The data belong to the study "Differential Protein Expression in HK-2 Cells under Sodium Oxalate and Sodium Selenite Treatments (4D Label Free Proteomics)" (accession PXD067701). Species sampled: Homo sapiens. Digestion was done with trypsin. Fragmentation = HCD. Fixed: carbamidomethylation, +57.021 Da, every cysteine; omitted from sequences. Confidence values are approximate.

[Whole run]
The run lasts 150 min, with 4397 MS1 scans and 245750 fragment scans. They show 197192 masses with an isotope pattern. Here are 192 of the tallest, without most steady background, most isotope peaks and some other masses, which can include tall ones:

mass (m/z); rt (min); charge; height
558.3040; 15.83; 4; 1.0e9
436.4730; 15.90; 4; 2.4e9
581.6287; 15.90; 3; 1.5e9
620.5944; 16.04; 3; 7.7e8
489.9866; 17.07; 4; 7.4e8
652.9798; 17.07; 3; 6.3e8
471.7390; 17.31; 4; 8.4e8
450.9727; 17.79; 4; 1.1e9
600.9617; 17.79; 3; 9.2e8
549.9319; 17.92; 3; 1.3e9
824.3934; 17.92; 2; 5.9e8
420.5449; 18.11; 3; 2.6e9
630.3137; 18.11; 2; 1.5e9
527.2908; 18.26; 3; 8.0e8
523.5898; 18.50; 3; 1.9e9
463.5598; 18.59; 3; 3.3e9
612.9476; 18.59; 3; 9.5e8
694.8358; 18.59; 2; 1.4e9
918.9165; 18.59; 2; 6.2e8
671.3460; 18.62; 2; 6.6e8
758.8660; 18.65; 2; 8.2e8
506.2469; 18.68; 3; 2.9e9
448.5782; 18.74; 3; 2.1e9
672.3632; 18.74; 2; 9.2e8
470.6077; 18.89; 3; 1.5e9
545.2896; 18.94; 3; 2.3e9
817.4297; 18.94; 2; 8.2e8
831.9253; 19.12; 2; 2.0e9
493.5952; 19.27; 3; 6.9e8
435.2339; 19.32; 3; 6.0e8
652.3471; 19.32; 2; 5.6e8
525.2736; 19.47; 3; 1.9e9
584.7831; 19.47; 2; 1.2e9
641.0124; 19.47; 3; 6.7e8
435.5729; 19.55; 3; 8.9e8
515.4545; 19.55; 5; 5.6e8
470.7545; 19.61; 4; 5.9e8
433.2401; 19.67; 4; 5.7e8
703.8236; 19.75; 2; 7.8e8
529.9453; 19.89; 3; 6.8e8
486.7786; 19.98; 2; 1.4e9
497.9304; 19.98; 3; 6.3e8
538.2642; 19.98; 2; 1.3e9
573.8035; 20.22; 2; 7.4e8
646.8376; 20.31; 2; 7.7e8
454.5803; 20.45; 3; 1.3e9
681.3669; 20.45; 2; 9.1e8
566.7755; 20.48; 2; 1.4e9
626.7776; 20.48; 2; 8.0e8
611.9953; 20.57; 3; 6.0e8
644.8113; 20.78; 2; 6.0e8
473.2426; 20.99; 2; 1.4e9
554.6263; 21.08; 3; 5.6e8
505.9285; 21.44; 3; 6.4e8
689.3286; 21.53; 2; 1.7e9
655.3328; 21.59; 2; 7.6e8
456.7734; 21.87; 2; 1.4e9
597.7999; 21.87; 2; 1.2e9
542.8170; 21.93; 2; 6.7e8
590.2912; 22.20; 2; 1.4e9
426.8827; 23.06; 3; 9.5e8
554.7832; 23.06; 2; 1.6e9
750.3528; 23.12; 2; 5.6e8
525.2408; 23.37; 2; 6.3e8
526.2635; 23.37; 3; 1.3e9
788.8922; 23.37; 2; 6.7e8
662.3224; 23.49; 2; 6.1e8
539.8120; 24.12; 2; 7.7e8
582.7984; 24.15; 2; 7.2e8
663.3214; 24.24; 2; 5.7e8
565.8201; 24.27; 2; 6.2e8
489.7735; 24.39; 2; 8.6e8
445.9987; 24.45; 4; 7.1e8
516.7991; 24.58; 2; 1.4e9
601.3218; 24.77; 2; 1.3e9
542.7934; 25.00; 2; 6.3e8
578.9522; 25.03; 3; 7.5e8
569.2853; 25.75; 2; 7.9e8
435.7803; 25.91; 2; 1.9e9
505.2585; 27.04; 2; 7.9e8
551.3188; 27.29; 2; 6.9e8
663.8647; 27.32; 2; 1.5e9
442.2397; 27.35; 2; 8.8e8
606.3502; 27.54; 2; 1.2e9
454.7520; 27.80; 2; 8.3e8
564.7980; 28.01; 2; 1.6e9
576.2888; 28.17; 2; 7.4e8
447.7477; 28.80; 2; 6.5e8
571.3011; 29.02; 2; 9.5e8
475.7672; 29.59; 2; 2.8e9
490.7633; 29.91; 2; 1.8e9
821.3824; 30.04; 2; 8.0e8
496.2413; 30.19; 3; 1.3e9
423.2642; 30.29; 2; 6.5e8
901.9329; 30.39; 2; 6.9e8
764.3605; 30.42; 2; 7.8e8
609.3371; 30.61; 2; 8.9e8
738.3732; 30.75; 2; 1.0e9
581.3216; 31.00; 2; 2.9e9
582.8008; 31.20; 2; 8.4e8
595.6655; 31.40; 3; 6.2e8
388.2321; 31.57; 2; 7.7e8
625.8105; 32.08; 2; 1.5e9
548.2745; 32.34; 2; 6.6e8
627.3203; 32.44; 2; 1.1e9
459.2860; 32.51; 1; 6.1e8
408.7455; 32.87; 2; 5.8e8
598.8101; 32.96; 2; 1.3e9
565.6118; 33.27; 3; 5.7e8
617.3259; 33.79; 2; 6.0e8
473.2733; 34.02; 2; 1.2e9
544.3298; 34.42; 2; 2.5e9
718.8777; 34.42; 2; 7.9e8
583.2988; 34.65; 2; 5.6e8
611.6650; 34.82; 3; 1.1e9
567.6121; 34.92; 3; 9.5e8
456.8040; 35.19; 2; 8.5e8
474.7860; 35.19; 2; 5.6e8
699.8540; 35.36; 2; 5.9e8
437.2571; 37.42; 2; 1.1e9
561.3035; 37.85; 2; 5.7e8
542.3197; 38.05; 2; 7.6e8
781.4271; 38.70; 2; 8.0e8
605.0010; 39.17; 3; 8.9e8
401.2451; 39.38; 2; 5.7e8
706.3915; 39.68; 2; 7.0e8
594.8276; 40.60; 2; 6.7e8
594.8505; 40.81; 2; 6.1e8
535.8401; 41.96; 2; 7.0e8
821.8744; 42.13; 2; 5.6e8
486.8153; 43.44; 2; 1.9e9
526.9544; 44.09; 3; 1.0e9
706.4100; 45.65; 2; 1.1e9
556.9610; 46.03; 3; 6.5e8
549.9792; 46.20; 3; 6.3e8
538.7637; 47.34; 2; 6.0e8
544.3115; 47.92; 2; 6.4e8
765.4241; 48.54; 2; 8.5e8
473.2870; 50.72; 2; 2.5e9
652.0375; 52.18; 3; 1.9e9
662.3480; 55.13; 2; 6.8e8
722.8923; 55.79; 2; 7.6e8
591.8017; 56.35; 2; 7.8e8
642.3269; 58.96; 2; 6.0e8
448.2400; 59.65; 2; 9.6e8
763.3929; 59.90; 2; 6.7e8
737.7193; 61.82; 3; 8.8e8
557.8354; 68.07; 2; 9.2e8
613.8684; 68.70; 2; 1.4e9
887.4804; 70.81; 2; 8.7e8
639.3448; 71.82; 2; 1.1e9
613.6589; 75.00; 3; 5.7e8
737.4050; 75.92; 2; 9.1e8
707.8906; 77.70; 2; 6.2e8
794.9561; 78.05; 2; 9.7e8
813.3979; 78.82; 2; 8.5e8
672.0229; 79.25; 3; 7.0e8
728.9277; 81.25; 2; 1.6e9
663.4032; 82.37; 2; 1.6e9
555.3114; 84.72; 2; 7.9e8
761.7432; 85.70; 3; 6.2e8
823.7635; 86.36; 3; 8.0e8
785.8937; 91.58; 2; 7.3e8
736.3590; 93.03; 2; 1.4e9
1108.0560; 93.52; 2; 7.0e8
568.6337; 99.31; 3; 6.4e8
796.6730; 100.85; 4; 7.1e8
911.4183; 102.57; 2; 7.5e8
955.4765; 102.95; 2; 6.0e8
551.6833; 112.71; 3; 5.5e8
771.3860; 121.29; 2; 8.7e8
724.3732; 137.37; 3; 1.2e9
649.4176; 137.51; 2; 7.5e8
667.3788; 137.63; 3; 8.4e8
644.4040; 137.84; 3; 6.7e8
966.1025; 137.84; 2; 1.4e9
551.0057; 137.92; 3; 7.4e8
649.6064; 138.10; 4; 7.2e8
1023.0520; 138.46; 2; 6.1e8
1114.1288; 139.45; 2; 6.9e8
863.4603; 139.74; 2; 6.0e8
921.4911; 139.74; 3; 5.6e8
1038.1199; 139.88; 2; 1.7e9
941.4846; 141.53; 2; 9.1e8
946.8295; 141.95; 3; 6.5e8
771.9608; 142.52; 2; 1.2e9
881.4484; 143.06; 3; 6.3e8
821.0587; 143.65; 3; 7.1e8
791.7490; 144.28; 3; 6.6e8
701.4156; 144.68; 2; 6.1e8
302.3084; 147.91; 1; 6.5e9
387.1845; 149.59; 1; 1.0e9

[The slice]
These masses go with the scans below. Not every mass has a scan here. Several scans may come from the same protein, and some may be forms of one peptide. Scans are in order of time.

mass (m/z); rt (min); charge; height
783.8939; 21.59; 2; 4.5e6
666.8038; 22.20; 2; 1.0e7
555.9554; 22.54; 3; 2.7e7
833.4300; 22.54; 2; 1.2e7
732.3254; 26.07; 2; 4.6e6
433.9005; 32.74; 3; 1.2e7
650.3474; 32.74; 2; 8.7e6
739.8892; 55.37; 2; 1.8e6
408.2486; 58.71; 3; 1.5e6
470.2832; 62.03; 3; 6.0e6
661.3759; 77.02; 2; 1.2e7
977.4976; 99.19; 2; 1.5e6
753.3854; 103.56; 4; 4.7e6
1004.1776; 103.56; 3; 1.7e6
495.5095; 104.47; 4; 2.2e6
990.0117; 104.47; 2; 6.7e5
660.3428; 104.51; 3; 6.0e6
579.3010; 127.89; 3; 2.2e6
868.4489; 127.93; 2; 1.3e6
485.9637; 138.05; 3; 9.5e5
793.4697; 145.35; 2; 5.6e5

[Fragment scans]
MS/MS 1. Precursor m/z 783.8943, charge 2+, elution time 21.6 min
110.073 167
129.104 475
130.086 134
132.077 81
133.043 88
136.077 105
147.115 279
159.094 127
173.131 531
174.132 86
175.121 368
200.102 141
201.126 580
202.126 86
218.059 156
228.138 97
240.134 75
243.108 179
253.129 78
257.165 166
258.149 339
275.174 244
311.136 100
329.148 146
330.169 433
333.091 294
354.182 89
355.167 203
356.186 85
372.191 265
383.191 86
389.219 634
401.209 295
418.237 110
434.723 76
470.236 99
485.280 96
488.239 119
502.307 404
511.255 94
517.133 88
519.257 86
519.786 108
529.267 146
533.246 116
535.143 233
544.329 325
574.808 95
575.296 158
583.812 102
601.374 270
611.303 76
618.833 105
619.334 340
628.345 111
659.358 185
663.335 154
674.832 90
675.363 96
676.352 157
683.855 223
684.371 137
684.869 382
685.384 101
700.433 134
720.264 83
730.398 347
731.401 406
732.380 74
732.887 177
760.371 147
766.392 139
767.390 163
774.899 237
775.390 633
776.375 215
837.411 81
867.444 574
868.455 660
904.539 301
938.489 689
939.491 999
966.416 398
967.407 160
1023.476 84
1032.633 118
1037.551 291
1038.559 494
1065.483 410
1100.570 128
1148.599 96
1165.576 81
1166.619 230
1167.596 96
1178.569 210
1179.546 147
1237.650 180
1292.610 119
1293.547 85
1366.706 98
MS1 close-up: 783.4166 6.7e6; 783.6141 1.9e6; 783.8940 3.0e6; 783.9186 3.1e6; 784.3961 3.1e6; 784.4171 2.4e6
Leading candidate: CGDSDKGFVVINQK (99%)
Interpreted peaks:
147.12	y1 +K
275.17	y2 +Q
389.22	y3 +N
502.31	y4 +I
601.37	y5 +V
700.43	y6 +V
904.54	y8 +GF
1032.63	y9 +K
675.36	y12++ +DSD
218.06	b2 +CG
333.09	b3 +D
535.14	b5 +SD
720.26	b7 +KG
966.42	b9 +FV
1065.48	b10 +V
533.25	b10++
1178.57	b11 +I
1292.61	b12 +N
129.10	y1-H2O
130.09	y1-NH3
257.17	y2-H2O
258.15	y2-NH3
372.19	y3-NH3
485.28	y4-NH3
517.13	b5-H2O
133.04	a1
774.90	parent-H2O++
775.39	parent-NH3++

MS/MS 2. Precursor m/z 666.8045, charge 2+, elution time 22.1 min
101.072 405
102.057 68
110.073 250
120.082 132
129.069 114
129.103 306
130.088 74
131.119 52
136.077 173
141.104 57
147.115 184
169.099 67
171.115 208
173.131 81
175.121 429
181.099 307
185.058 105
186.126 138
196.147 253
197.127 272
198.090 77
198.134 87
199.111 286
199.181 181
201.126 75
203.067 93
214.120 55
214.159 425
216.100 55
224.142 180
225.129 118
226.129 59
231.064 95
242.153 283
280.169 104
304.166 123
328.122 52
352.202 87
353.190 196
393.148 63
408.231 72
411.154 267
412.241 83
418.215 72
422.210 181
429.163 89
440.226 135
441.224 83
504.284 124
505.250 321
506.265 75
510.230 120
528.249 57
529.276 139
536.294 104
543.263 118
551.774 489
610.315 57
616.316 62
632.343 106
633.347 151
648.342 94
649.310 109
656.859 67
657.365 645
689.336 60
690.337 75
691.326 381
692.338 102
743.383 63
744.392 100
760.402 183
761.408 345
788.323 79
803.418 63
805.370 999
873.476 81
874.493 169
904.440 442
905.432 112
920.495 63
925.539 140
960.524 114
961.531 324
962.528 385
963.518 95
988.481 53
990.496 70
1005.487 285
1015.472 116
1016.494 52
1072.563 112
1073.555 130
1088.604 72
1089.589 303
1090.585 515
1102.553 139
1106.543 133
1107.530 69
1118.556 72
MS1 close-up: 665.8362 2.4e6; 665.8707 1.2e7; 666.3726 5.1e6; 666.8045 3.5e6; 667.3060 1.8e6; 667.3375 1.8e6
Leading candidate: DDPTVNWSNER (99%)
Interpreted peaks:
175.12	y1 +R
304.17	y2 +E
691.33	y5 +WSN
805.37	y6 +N
904.44	y7 +V
1005.49	y8 +T
551.77	y9++ +P
231.06	b2 +DD
328.12	b3 +P
429.16	b4 +T
543.26	y9-NH3++
411.15	b4-H2O
510.23	b5-H2O
203.07	a2
102.06	Imm-E

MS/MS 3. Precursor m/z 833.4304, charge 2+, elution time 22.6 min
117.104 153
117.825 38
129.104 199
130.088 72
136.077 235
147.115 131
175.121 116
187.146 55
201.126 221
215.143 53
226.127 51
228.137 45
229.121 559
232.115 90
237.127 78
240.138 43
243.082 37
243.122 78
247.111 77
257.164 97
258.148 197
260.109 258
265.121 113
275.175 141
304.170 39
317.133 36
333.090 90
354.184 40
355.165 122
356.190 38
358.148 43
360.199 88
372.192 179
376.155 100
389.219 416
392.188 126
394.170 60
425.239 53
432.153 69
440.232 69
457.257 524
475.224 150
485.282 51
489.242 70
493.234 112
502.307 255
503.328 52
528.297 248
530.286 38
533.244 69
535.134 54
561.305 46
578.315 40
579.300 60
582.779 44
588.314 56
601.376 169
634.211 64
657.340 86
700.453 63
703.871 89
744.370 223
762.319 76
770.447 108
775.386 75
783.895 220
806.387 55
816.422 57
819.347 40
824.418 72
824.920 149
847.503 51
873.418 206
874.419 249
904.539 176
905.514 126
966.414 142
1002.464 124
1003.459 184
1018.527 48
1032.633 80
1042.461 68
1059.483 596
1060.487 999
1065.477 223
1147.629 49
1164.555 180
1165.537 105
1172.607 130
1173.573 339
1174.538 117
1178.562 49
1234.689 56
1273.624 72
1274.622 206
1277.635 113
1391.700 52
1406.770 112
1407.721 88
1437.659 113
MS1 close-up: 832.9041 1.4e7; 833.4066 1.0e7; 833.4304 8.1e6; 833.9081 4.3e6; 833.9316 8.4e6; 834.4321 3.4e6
Against scan 1, this peptide measures about 99.07 Da heavier. The peaks in common include that scan's y1, y2, y3, y4, y5, y8 and y9. Moved by the same mass: scan 1's b2 to 317.13 (b3 here), b3 to 432.15 (b4 here), b5 to 634.21 (b6 here), b7 to 819.35 (b8 here), b9 to 1065.48 (b10 here).
Leading candidate: VCGDSDKGFVVINQK (99%)
Interpreted peaks:
147.12	y1 +K
275.18	y2 +Q
389.22	y3 +N
502.31	y4 +I
601.38	y5 +V
700.45	y6 +V
847.50	y7 +F
904.54	y8 +G
1032.63	y9 +K
1234.69	y11 +SD
703.87	y13++ +GD
783.90	y14++ +C
260.11	b2 +VC
317.13	b3 +G
432.15	b4 +D
634.21	b6 +SD
762.32	b7 +K
819.35	b8 +G
966.41	b9 +F
1065.48	b10 +V
533.24	b10++
1164.56	b11 +V
582.78	b11++
1277.64	b12 +I
1391.70	b13 +N
129.10	y1-H2O
130.09	y1-NH3
257.16	y2-H2O
258.15	y2-NH3
372.19	y3-NH3
485.28	y4-NH3
775.39	y14-NH3++
232.12	a2
824.42	parent-H2O++
824.92	parent-NH3++
304.17	int GFV
333.09	int CGD

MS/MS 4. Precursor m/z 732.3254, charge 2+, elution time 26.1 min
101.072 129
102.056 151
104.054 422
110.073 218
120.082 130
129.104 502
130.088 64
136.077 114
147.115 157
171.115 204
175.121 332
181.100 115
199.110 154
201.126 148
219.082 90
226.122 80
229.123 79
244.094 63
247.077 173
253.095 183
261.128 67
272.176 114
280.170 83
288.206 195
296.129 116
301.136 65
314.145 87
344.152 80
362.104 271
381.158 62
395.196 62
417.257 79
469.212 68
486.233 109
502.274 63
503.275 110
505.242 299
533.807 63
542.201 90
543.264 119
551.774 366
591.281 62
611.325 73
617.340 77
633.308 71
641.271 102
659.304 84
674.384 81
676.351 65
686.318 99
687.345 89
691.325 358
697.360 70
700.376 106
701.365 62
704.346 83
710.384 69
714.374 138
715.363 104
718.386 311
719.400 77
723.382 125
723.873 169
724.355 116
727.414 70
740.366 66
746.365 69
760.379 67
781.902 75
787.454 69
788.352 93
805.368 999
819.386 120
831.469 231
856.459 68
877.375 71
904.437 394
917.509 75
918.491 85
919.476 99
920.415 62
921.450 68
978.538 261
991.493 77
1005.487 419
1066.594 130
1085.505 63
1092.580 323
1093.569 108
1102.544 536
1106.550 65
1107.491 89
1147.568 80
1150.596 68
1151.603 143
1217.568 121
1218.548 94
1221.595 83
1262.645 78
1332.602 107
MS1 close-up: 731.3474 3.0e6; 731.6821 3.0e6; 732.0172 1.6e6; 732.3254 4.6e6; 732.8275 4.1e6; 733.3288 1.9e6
Against scan 2, the neutral mass is about 131.04 Da heavier. The peaks in common include scan 2's y1, y5, y6, y7, y8 and y9++. Moved by the same mass: that scan's b2 to 362.10 (b3 here).
Leading candidate: MDDPTVNWSNER (99%)
Interpreted peaks:
175.12	y1 +R
505.24	y4 +SNE
691.33	y5 +W
805.37	y6 +N
904.44	y7 +V
1005.49	y8 +T
1102.54	y9 +P
551.77	y9++
1217.57	y10 +D
1332.60	y11 +D
247.08	b2 +MD
362.10	b3 +D
1085.51	y9-NH3
543.26	y9-NH3++
542.20	b5-H2O
641.27	b6-H2O
219.08	a2
102.06	Imm-E
104.05	Imm-M

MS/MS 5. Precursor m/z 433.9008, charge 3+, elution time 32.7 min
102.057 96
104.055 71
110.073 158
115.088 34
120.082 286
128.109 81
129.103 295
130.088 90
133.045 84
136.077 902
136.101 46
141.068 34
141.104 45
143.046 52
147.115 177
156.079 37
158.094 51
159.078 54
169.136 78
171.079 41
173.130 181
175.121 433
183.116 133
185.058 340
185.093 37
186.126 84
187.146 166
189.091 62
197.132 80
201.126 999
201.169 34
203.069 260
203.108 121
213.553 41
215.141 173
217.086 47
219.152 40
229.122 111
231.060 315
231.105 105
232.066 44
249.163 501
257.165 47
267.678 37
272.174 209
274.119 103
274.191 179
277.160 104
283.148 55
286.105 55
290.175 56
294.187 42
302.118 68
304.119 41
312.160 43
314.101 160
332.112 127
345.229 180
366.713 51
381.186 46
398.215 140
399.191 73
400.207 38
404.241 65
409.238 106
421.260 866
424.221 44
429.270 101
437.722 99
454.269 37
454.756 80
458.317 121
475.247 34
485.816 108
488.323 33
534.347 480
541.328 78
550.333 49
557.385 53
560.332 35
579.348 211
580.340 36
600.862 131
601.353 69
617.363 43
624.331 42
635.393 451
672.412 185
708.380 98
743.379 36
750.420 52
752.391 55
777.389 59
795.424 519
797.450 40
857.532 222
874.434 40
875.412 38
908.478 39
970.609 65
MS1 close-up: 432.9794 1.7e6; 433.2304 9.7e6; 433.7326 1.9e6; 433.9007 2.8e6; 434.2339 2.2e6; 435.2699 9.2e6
Leading candidate: DLYISEGLHPR (99%)
Interpreted peaks:
175.12	y1 +R
272.17	y2 +P
409.24	y3 +H
579.35	y5 +GL
290.18	y5++
708.38	y6 +E
795.42	y7 +S
398.22	y7++
454.76	y8++ +I
229.12	b2 +DL
158.09	y1-NH3
201.13	a2
102.06	Imm-E
110.07	Imm-H
136.08	Imm-Y

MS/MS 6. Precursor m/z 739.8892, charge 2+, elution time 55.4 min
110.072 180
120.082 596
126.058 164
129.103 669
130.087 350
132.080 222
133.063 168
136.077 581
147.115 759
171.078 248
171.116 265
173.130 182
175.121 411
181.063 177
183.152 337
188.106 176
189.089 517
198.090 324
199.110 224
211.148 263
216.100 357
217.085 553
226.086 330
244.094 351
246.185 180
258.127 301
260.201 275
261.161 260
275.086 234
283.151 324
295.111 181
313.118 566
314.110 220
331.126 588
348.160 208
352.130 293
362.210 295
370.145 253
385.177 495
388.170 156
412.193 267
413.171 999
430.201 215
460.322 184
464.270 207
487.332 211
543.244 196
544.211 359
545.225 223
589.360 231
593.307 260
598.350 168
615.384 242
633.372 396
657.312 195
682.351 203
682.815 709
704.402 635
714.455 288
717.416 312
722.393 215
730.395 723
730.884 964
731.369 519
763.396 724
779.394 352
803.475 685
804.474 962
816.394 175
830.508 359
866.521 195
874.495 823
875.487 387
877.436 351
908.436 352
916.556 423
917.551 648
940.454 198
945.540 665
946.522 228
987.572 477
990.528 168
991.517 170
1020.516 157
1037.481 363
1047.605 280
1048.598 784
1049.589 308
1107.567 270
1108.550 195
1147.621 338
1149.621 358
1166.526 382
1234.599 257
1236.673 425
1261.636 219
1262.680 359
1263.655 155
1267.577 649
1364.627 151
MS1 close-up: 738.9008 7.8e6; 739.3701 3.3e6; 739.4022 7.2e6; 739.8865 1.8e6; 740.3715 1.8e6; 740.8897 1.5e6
Leading candidate: QNSGFDLQETLVK (99%)
Interpreted peaks:
147.12	y1 +K
246.19	y2 +V
460.32	y4 +TL
589.36	y5 +E
717.42	y6 +Q
830.51	y7 +L
945.54	y8 +D
1149.62	y10 +GF
1236.67	y11 +S
129.10	y1-H2O
130.09	y1-NH3
464.27	y8-H2O++
226.09	b2-NH3
313.12	b3-NH3
370.15	b4-NH3
730.88	parent-H2O++
731.37	parent-NH3++
120.08	Imm-F

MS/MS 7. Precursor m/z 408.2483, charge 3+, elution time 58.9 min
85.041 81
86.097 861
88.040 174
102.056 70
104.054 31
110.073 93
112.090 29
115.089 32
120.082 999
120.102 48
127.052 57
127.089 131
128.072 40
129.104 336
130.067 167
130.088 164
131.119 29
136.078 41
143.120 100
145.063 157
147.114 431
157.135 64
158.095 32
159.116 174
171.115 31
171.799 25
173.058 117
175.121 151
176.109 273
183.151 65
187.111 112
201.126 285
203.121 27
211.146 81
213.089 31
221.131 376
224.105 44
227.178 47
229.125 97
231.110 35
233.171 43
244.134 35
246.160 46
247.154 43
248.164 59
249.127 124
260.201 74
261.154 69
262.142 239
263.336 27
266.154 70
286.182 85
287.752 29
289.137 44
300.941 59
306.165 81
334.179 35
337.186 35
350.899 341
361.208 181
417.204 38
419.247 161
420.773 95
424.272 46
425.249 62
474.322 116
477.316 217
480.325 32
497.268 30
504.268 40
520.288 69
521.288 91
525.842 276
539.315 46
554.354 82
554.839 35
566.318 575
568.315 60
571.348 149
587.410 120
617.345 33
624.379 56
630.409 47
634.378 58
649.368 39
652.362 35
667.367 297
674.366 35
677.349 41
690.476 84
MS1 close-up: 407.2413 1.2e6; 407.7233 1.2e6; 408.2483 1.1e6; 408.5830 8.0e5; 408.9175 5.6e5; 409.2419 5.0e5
Leading candidate: DGPIRLPIVDK (99%)
Interpreted peaks:
147.11	y1 +K
262.14	y2 +D
361.21	y3 +V
571.35	y5 +PI
286.18	y5++
420.77	y7++ +RL
477.32	y8++ +I
525.84	y9++ +P
350.90	y9+++
554.35	y10++ +G
173.06	b2 +DG
129.10	y1-H2O
130.09	y1-NH3
244.13	y2-H2O
521.29	b5-H2O
634.38	b6-H2O
88.04	a1
145.06	a2
424.27	int GPIR
690.48	int PIRLPI
86.10	Imm-L/I
112.09	Imm-R-NH3

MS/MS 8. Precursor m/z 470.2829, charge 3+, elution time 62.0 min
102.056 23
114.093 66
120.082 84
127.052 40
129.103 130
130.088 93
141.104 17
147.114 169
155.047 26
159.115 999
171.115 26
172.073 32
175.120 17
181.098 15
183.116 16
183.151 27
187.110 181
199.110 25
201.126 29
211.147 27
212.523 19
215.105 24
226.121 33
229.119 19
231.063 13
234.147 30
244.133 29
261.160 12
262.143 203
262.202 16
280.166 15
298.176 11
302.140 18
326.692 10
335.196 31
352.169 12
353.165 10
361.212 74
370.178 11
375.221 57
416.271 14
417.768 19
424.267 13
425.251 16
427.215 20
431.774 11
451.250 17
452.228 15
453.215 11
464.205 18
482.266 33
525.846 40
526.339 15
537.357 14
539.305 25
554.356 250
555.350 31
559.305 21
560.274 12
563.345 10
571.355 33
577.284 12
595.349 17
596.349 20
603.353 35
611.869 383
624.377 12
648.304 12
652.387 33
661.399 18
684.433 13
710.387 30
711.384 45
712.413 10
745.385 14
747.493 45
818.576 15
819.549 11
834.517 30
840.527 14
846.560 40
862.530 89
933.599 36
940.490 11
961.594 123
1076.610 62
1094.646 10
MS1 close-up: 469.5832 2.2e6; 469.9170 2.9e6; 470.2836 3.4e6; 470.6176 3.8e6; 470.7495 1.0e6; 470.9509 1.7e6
Compared with scan 7, the neutral mass is about 186.10 Da heavier. Shared peaks include scan 7's y1, y2, y3, y5, y9++ and y10++.
Leading candidate: SVDGPIRLPIVDK (99%)
Interpreted peaks:
147.11	y1 +K
262.14	y2 +D
361.21	y3 +V
571.36	y5 +PI
684.43	y6 +L
840.53	y7 +R
525.85	y9++ +PI
554.36	y10++ +G
611.87	y11++ +D
661.40	y12++ +V
187.11	b2 +SV
302.14	b3 +D
129.10	y1-H2O
130.09	y1-NH3
244.13	y2-H2O
603.35	y11-NH3++
652.39	y12-H2O++
159.12	a2
183.15	int PI-CO
211.15	int PI
215.11	int VD

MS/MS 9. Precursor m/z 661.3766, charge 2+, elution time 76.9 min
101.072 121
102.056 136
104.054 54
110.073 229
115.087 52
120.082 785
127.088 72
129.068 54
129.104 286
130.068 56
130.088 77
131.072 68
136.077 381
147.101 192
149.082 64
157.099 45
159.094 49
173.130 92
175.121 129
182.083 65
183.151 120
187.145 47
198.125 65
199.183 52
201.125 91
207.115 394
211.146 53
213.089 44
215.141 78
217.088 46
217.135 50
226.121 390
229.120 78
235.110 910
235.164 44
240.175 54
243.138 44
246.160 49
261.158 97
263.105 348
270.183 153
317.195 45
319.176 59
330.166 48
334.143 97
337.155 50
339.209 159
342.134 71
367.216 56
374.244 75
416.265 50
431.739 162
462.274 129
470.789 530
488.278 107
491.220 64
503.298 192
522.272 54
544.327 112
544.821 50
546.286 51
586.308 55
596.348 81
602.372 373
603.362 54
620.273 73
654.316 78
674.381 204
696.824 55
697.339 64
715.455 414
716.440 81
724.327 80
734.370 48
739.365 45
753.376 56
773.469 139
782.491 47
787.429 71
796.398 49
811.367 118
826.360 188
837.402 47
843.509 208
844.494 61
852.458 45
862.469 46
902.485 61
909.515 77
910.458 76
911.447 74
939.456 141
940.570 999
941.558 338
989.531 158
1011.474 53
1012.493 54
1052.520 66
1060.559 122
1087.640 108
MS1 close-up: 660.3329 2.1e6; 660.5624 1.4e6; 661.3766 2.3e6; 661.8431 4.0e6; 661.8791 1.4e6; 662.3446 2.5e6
Leading candidate: AYFPQIVSVAAR (99%)
Interpreted peaks:
175.12	y1 +R
246.16	y2 +A
317.20	y3 +A
416.27	y4 +V
503.30	y5 +S
602.37	y6 +V
715.46	y7 +I
843.51	y8 +Q
940.57	y9 +P
470.79	y9++
1087.64	y10 +F
544.33	y10++
235.11	b2 +AY
462.27	y9-NH3++
207.12	a2
198.13	int PQ-CO
226.12	int PQ
339.21	int PQI
101.07	Imm-Q
120.08	Imm-F
136.08	Imm-Y

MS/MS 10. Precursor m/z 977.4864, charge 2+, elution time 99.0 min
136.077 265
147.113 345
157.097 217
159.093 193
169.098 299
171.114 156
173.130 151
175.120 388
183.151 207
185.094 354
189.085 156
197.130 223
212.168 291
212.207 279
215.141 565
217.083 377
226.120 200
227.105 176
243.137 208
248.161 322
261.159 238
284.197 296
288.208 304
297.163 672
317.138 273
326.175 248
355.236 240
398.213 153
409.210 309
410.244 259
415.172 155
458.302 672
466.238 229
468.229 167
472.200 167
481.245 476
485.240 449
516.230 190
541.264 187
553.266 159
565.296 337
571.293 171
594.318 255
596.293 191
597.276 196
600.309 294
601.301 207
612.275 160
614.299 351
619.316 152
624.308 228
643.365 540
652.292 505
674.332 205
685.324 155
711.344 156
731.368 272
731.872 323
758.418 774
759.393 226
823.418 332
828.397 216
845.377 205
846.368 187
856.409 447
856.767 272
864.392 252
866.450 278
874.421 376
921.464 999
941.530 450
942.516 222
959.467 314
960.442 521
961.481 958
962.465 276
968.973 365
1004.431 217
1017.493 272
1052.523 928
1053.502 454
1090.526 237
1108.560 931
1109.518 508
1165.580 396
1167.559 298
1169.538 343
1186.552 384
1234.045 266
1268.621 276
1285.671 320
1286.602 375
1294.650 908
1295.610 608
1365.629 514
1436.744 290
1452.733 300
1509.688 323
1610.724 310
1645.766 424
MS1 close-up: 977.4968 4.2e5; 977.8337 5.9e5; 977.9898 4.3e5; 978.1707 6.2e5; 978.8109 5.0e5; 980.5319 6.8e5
Leading candidate: EITTGSAWFSFLESHNK (99%)
Interpreted peaks:
147.11	y1 +K
261.16	y2 +N
398.21	y3 +H
485.24	y4 +S
614.30	y5 +E
961.48	y8 +SFL
481.25	y8++
1108.56	y9 +F
1294.65	y10 +W
1509.69	y13 +GSA
856.41	y15++ +TT
243.14	b2 +EI
468.23	y4-NH3
596.29	y5-H2O
597.28	y5-NH3
1090.53	y9-H2O
674.33	y11-H2O++
326.18	b3-H2O
828.40	b8-H2O
215.14	a2
968.97	parent-NH3++
159.09	Imm-W

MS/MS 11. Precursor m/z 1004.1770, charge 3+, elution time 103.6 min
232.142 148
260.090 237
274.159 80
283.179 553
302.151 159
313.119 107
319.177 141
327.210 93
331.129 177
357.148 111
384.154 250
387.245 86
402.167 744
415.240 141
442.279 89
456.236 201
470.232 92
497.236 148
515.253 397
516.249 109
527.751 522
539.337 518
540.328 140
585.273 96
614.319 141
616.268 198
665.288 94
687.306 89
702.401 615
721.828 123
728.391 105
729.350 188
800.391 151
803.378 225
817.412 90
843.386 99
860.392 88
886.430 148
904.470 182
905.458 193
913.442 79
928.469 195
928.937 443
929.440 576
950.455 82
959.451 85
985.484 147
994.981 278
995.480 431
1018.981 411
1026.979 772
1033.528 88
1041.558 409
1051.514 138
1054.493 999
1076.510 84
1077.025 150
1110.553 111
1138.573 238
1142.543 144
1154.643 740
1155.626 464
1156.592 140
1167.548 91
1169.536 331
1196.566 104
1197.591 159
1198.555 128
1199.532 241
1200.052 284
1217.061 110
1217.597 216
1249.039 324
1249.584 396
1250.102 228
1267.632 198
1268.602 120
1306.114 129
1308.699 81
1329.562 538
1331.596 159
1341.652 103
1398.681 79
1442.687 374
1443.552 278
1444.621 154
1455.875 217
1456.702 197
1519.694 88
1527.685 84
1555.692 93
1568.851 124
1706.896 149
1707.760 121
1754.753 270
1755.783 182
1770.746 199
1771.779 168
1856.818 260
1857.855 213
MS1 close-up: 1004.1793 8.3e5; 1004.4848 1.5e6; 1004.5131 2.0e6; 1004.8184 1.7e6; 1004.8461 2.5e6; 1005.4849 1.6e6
Leading candidate: LKGIEEEEILPGFILCDPNNLCHSGR (99%)
Interpreted peaks:
232.14	y2 +GR
319.18	y3 +S
456.24	y4 +H
616.27	y5 +C
729.35	y6 +L
843.39	y7 +N
1054.49	y9 +PN
527.75	y9++
1169.54	y10 +D
585.27	y10++
1329.56	y11 +C
665.29	y11++
721.83	y12++ +L
1555.69	y13 +I
928.94	y16++ +PGF
985.48	y17++ +L
928.47	b8
1041.56	b9 +I
1154.64	b10 +L
1308.70	b12 +PG
728.39	b13++ +F
1568.85	b14 +I
302.15	y3-NH3
1033.53	y18-NH3++
415.24	int LPGF
929.44	y16++ isotope
Another precursor seems to contribute: SGDAAIVDMVPGKPM[Oxidation]CVESFSDYPPLGR [z=3] - b3 260.09, b4 331.13, b5 402.17, y4 442.28, b6 515.25, y5 539.34, b7 614.32, y6 702.40, b9 860.39

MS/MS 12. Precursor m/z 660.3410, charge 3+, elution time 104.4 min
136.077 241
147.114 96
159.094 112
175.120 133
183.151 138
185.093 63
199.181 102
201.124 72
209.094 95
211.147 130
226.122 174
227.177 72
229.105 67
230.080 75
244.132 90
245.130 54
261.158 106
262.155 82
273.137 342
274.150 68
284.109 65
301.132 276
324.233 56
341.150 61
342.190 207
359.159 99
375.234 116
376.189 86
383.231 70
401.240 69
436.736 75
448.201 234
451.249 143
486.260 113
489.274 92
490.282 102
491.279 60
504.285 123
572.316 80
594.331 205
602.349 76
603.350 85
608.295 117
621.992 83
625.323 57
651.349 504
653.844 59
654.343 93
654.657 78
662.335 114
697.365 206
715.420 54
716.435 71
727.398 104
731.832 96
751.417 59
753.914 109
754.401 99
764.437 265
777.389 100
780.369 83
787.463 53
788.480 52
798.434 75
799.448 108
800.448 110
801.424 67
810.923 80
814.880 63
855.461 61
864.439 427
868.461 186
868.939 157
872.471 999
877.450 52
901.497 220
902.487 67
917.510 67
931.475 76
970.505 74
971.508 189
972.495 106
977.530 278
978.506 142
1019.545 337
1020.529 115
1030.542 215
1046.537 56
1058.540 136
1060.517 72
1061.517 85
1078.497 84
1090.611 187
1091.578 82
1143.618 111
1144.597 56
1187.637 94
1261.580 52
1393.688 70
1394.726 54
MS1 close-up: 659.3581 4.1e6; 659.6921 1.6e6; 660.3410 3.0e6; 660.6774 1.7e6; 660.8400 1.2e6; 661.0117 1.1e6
Leading candidate: DKDNLSYIEHIFEISR (99%)
Interpreted peaks:
175.12	y1 +R
262.16	y2 +S
375.23	y3 +I
504.29	y4 +E
651.35	y5 +F
764.44	y6 +I
901.50	y7 +H
451.25	y7++
1030.54	y8 +E
1143.62	y9 +I
572.32	y9++
653.84	y10++ +Y
1393.69	y11 +S
697.37	y11++
753.91	y12++ +L
810.92	y13++ +N
868.46	y14++ +D
621.99	y15+++ +K
244.13	b2 +DK
359.16	b3 +D
1078.50	b9
608.30	b10++ +H
245.13	y2-NH3
486.26	y4-H2O
226.12	b2-H2O
341.15	b3-H2O
931.48	b8-H2O
1060.52	b9-H2O
654.34	parent-H2O+++
654.66	parent-NH3+++
136.08	Imm-Y
1061.52	b9-H2O isotope

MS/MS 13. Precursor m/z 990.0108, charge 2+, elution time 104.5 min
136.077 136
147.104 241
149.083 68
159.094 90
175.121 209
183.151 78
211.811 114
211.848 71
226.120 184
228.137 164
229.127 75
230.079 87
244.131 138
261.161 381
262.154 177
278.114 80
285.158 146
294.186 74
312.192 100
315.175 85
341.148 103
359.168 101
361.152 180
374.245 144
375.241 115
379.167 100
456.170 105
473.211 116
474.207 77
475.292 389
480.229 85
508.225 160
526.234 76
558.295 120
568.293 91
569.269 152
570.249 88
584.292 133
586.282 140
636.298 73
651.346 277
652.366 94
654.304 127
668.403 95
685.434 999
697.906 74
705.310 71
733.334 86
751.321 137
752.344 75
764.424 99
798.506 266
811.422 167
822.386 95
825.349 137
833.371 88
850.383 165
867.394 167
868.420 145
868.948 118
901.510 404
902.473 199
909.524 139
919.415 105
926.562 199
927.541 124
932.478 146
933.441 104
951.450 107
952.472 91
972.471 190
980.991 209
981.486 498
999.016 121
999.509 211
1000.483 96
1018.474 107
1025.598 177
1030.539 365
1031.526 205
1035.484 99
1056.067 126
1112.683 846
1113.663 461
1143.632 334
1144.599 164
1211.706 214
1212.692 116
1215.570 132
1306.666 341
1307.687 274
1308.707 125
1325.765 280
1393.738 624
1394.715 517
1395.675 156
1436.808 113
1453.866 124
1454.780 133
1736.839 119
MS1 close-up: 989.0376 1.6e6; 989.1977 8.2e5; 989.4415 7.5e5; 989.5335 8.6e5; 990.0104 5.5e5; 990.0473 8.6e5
Same neutral mass as scan 12, at another charge and at about the same time. Recurring here: scan 12's b2, y1, y2, y3, y5, y6, y8 and y9.
Leading candidate: DKDNLSYIEHIFEISR (99%)
Interpreted peaks:
175.12	y1 +R
262.15	y2 +S
375.24	y3 +I
651.35	y5 +FE
764.42	y6 +I
1030.54	y8 +EH
1143.63	y9 +I
1306.67	y10 +Y
1393.74	y11 +S
868.42	y14++ +DNL
932.48	y15++ +K
244.13	b2 +DK
586.28	b5 +DNL
1215.57	b10
226.12	b2-H2O
341.15	b3-H2O
456.17	b4-NH3
558.30	a5
980.99	parent-H2O++
981.49	parent-NH3++
136.08	Imm-Y

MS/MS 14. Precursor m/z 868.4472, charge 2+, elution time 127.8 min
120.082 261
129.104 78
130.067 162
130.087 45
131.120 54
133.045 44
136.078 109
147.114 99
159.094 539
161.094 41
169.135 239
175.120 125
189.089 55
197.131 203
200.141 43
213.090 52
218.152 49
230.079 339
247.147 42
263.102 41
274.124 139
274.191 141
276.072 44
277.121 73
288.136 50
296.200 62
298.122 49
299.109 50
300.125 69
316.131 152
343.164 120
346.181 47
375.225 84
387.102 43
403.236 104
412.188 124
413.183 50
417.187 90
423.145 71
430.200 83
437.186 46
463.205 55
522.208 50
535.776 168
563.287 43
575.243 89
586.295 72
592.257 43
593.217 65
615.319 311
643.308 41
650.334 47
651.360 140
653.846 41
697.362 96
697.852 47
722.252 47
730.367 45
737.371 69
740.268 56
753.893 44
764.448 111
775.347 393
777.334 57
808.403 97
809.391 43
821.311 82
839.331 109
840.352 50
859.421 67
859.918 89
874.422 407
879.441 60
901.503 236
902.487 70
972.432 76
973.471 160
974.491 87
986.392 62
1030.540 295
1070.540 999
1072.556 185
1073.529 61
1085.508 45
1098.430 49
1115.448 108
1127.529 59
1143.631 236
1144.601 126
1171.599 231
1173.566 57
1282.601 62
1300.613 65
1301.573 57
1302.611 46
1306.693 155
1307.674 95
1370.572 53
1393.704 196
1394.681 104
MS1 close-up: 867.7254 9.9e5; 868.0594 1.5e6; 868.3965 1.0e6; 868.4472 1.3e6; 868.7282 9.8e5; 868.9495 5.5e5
Against scan 12, the neutral mass is about 243.12 Da lighter. Recurring here: that scan's y5, y6, y7, y8, y9, y10++, y11 and y11++.
Leading candidate: DNLSYIEHIFEISR (99%)
Interpreted peaks:
175.12	y1 +R
651.36	y5
764.45	y6 +I
901.50	y7 +H
1030.54	y8 +E
1143.63	y9 +I
1306.69	y10 +Y
653.85	y10++
1393.70	y11 +S
697.36	y11++
753.89	y12++ +L
230.08	b2 +DN
343.16	b3 +L
430.20	b4 +S
972.43	b8
1085.51	b9 +I
412.19	b4-H2O
575.24	b5-H2O
859.42	parent-H2O++
859.92	parent-NH3++
120.08	Imm-F
136.08	Imm-Y

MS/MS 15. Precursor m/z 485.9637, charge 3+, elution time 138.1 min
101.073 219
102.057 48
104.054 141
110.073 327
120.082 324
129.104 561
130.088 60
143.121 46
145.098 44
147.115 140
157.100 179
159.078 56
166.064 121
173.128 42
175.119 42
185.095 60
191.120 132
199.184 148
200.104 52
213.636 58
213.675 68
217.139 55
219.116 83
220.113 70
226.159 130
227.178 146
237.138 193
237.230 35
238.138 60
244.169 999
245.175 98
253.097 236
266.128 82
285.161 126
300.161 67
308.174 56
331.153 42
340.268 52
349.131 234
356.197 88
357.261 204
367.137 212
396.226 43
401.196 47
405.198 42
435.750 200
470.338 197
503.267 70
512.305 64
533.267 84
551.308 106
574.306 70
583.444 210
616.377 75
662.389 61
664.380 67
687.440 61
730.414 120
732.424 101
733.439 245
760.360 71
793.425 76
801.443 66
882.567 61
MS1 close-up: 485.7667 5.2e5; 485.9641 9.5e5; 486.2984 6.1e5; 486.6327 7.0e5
Leading candidate: GVQAFADALLIIPK (99%)
Interpreted peaks:
147.12	y1 +K
244.17	y2 +P
470.34	y4 +II
882.57	y8
157.10	b2 +GV
285.16	b3 +Q
356.20	b4 +A
503.27	b5 +F
574.31	b6 +A
130.09	y1-NH3
226.16	y2-H2O
129.10	a2
300.16	int DAL
101.07	Imm-Q
120.08	Imm-F

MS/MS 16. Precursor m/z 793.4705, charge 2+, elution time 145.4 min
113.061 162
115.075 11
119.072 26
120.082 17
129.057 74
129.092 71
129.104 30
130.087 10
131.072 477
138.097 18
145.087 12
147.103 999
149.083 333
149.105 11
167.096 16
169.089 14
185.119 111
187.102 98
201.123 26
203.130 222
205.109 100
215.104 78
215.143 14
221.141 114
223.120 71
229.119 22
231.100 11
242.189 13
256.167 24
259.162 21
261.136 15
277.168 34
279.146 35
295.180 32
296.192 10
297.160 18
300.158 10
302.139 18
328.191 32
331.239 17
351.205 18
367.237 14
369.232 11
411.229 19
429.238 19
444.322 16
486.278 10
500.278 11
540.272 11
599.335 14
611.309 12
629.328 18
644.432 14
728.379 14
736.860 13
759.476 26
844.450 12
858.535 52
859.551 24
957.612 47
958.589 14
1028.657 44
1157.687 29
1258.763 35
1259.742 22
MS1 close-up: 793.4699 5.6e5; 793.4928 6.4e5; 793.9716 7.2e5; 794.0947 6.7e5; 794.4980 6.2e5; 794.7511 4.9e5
Leading candidate: DVLTEAVVDSILAIK (90%)
Interpreted peaks:
331.24	y3 +AIK
444.32	y4 +L
644.43	y6 +SI
759.48	y7 +D
858.54	y8 +V
957.61	y9 +V
1028.66	y10 +A
1157.69	y11 +E
215.10	b2 +DV
328.19	b3 +L
429.24	b4 +T
629.33	b6 +EA
728.38	b7 +V
129.10	y1-H2O
130.09	y1-NH3
242.19	y2-H2O
411.23	b4-H2O
540.27	b5-H2O
611.31	b6-H2O

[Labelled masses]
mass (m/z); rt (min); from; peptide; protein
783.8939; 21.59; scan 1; CGDSDKGFVVINQK; CCT6A
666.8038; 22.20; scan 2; DDPTVNWSNER; GSPT1
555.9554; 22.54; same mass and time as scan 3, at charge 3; VCGDSDKGFVVINQK; CCT6A
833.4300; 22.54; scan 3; VCGDSDKGFVVINQK; CCT6A
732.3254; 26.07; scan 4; MDDPTVNWSNER; GSPT1
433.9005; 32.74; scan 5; DLYISEGLHPR; CCT6A (or a close relative)
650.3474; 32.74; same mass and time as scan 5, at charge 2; DLYISEGLHPR; CCT6A (or a close relative)
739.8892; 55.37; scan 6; QNSGFDLQETLVK; CCT6A
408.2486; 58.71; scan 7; DGPIRLPIVDK; GSPT1 (or a close relative)
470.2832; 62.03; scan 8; SVDGPIRLPIVDK; GSPT1
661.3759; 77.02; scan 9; AYFPQIVSVAAR; ISOC2
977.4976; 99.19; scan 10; EITTGSAWFSFLESHNK; PEA15
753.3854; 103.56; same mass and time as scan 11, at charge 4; LKGIEEEEILPGFILCDPNNLCHSGR; GSPT1
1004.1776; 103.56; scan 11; LKGIEEEEILPGFILCDPNNLCHSGR; GSPT1
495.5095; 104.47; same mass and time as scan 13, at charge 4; DKDNLSYIEHIFEISR; PEA15
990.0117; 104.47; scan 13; DKDNLSYIEHIFEISR; PEA15
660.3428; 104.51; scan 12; DKDNLSYIEHIFEISR; PEA15
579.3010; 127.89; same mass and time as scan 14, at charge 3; DNLSYIEHIFEISR; PEA15
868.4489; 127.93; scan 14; DNLSYIEHIFEISR; PEA15
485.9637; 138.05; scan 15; GVQAFADALLIIPK; CCT6A (or a close relative)
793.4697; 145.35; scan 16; DVLTEAVVDSILAIK; CCT6A

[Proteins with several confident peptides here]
- Scans 1, 3, 5, 6, 15 and 16: 6 peptides of T-complex protein 1 subunit zeta (CCT6A, P40227). These scans cover residues 107-117, 166-180, 281-295, 436-449 and 453-465 of its 531 residues. 2 of the peptides could also come from a close relative.
- Scans 2, 4, 7, 8 and 11: 5 peptides of Eukaryotic peptide chain release factor GTP-binding subunit ERF3A (GSPT1, P15170). These scans cover residues 222-233, 297-309 and 366-391 of its 499 residues. 1 of the peptides could also come from a close relative.
- Scans 10, 12, 13 and 14: 3 peptides of Astrocytic phosphoprotein PEA-15 (PEA15, Q15121). These scans cover residues 38-54 and 56-71 of its 130 residues.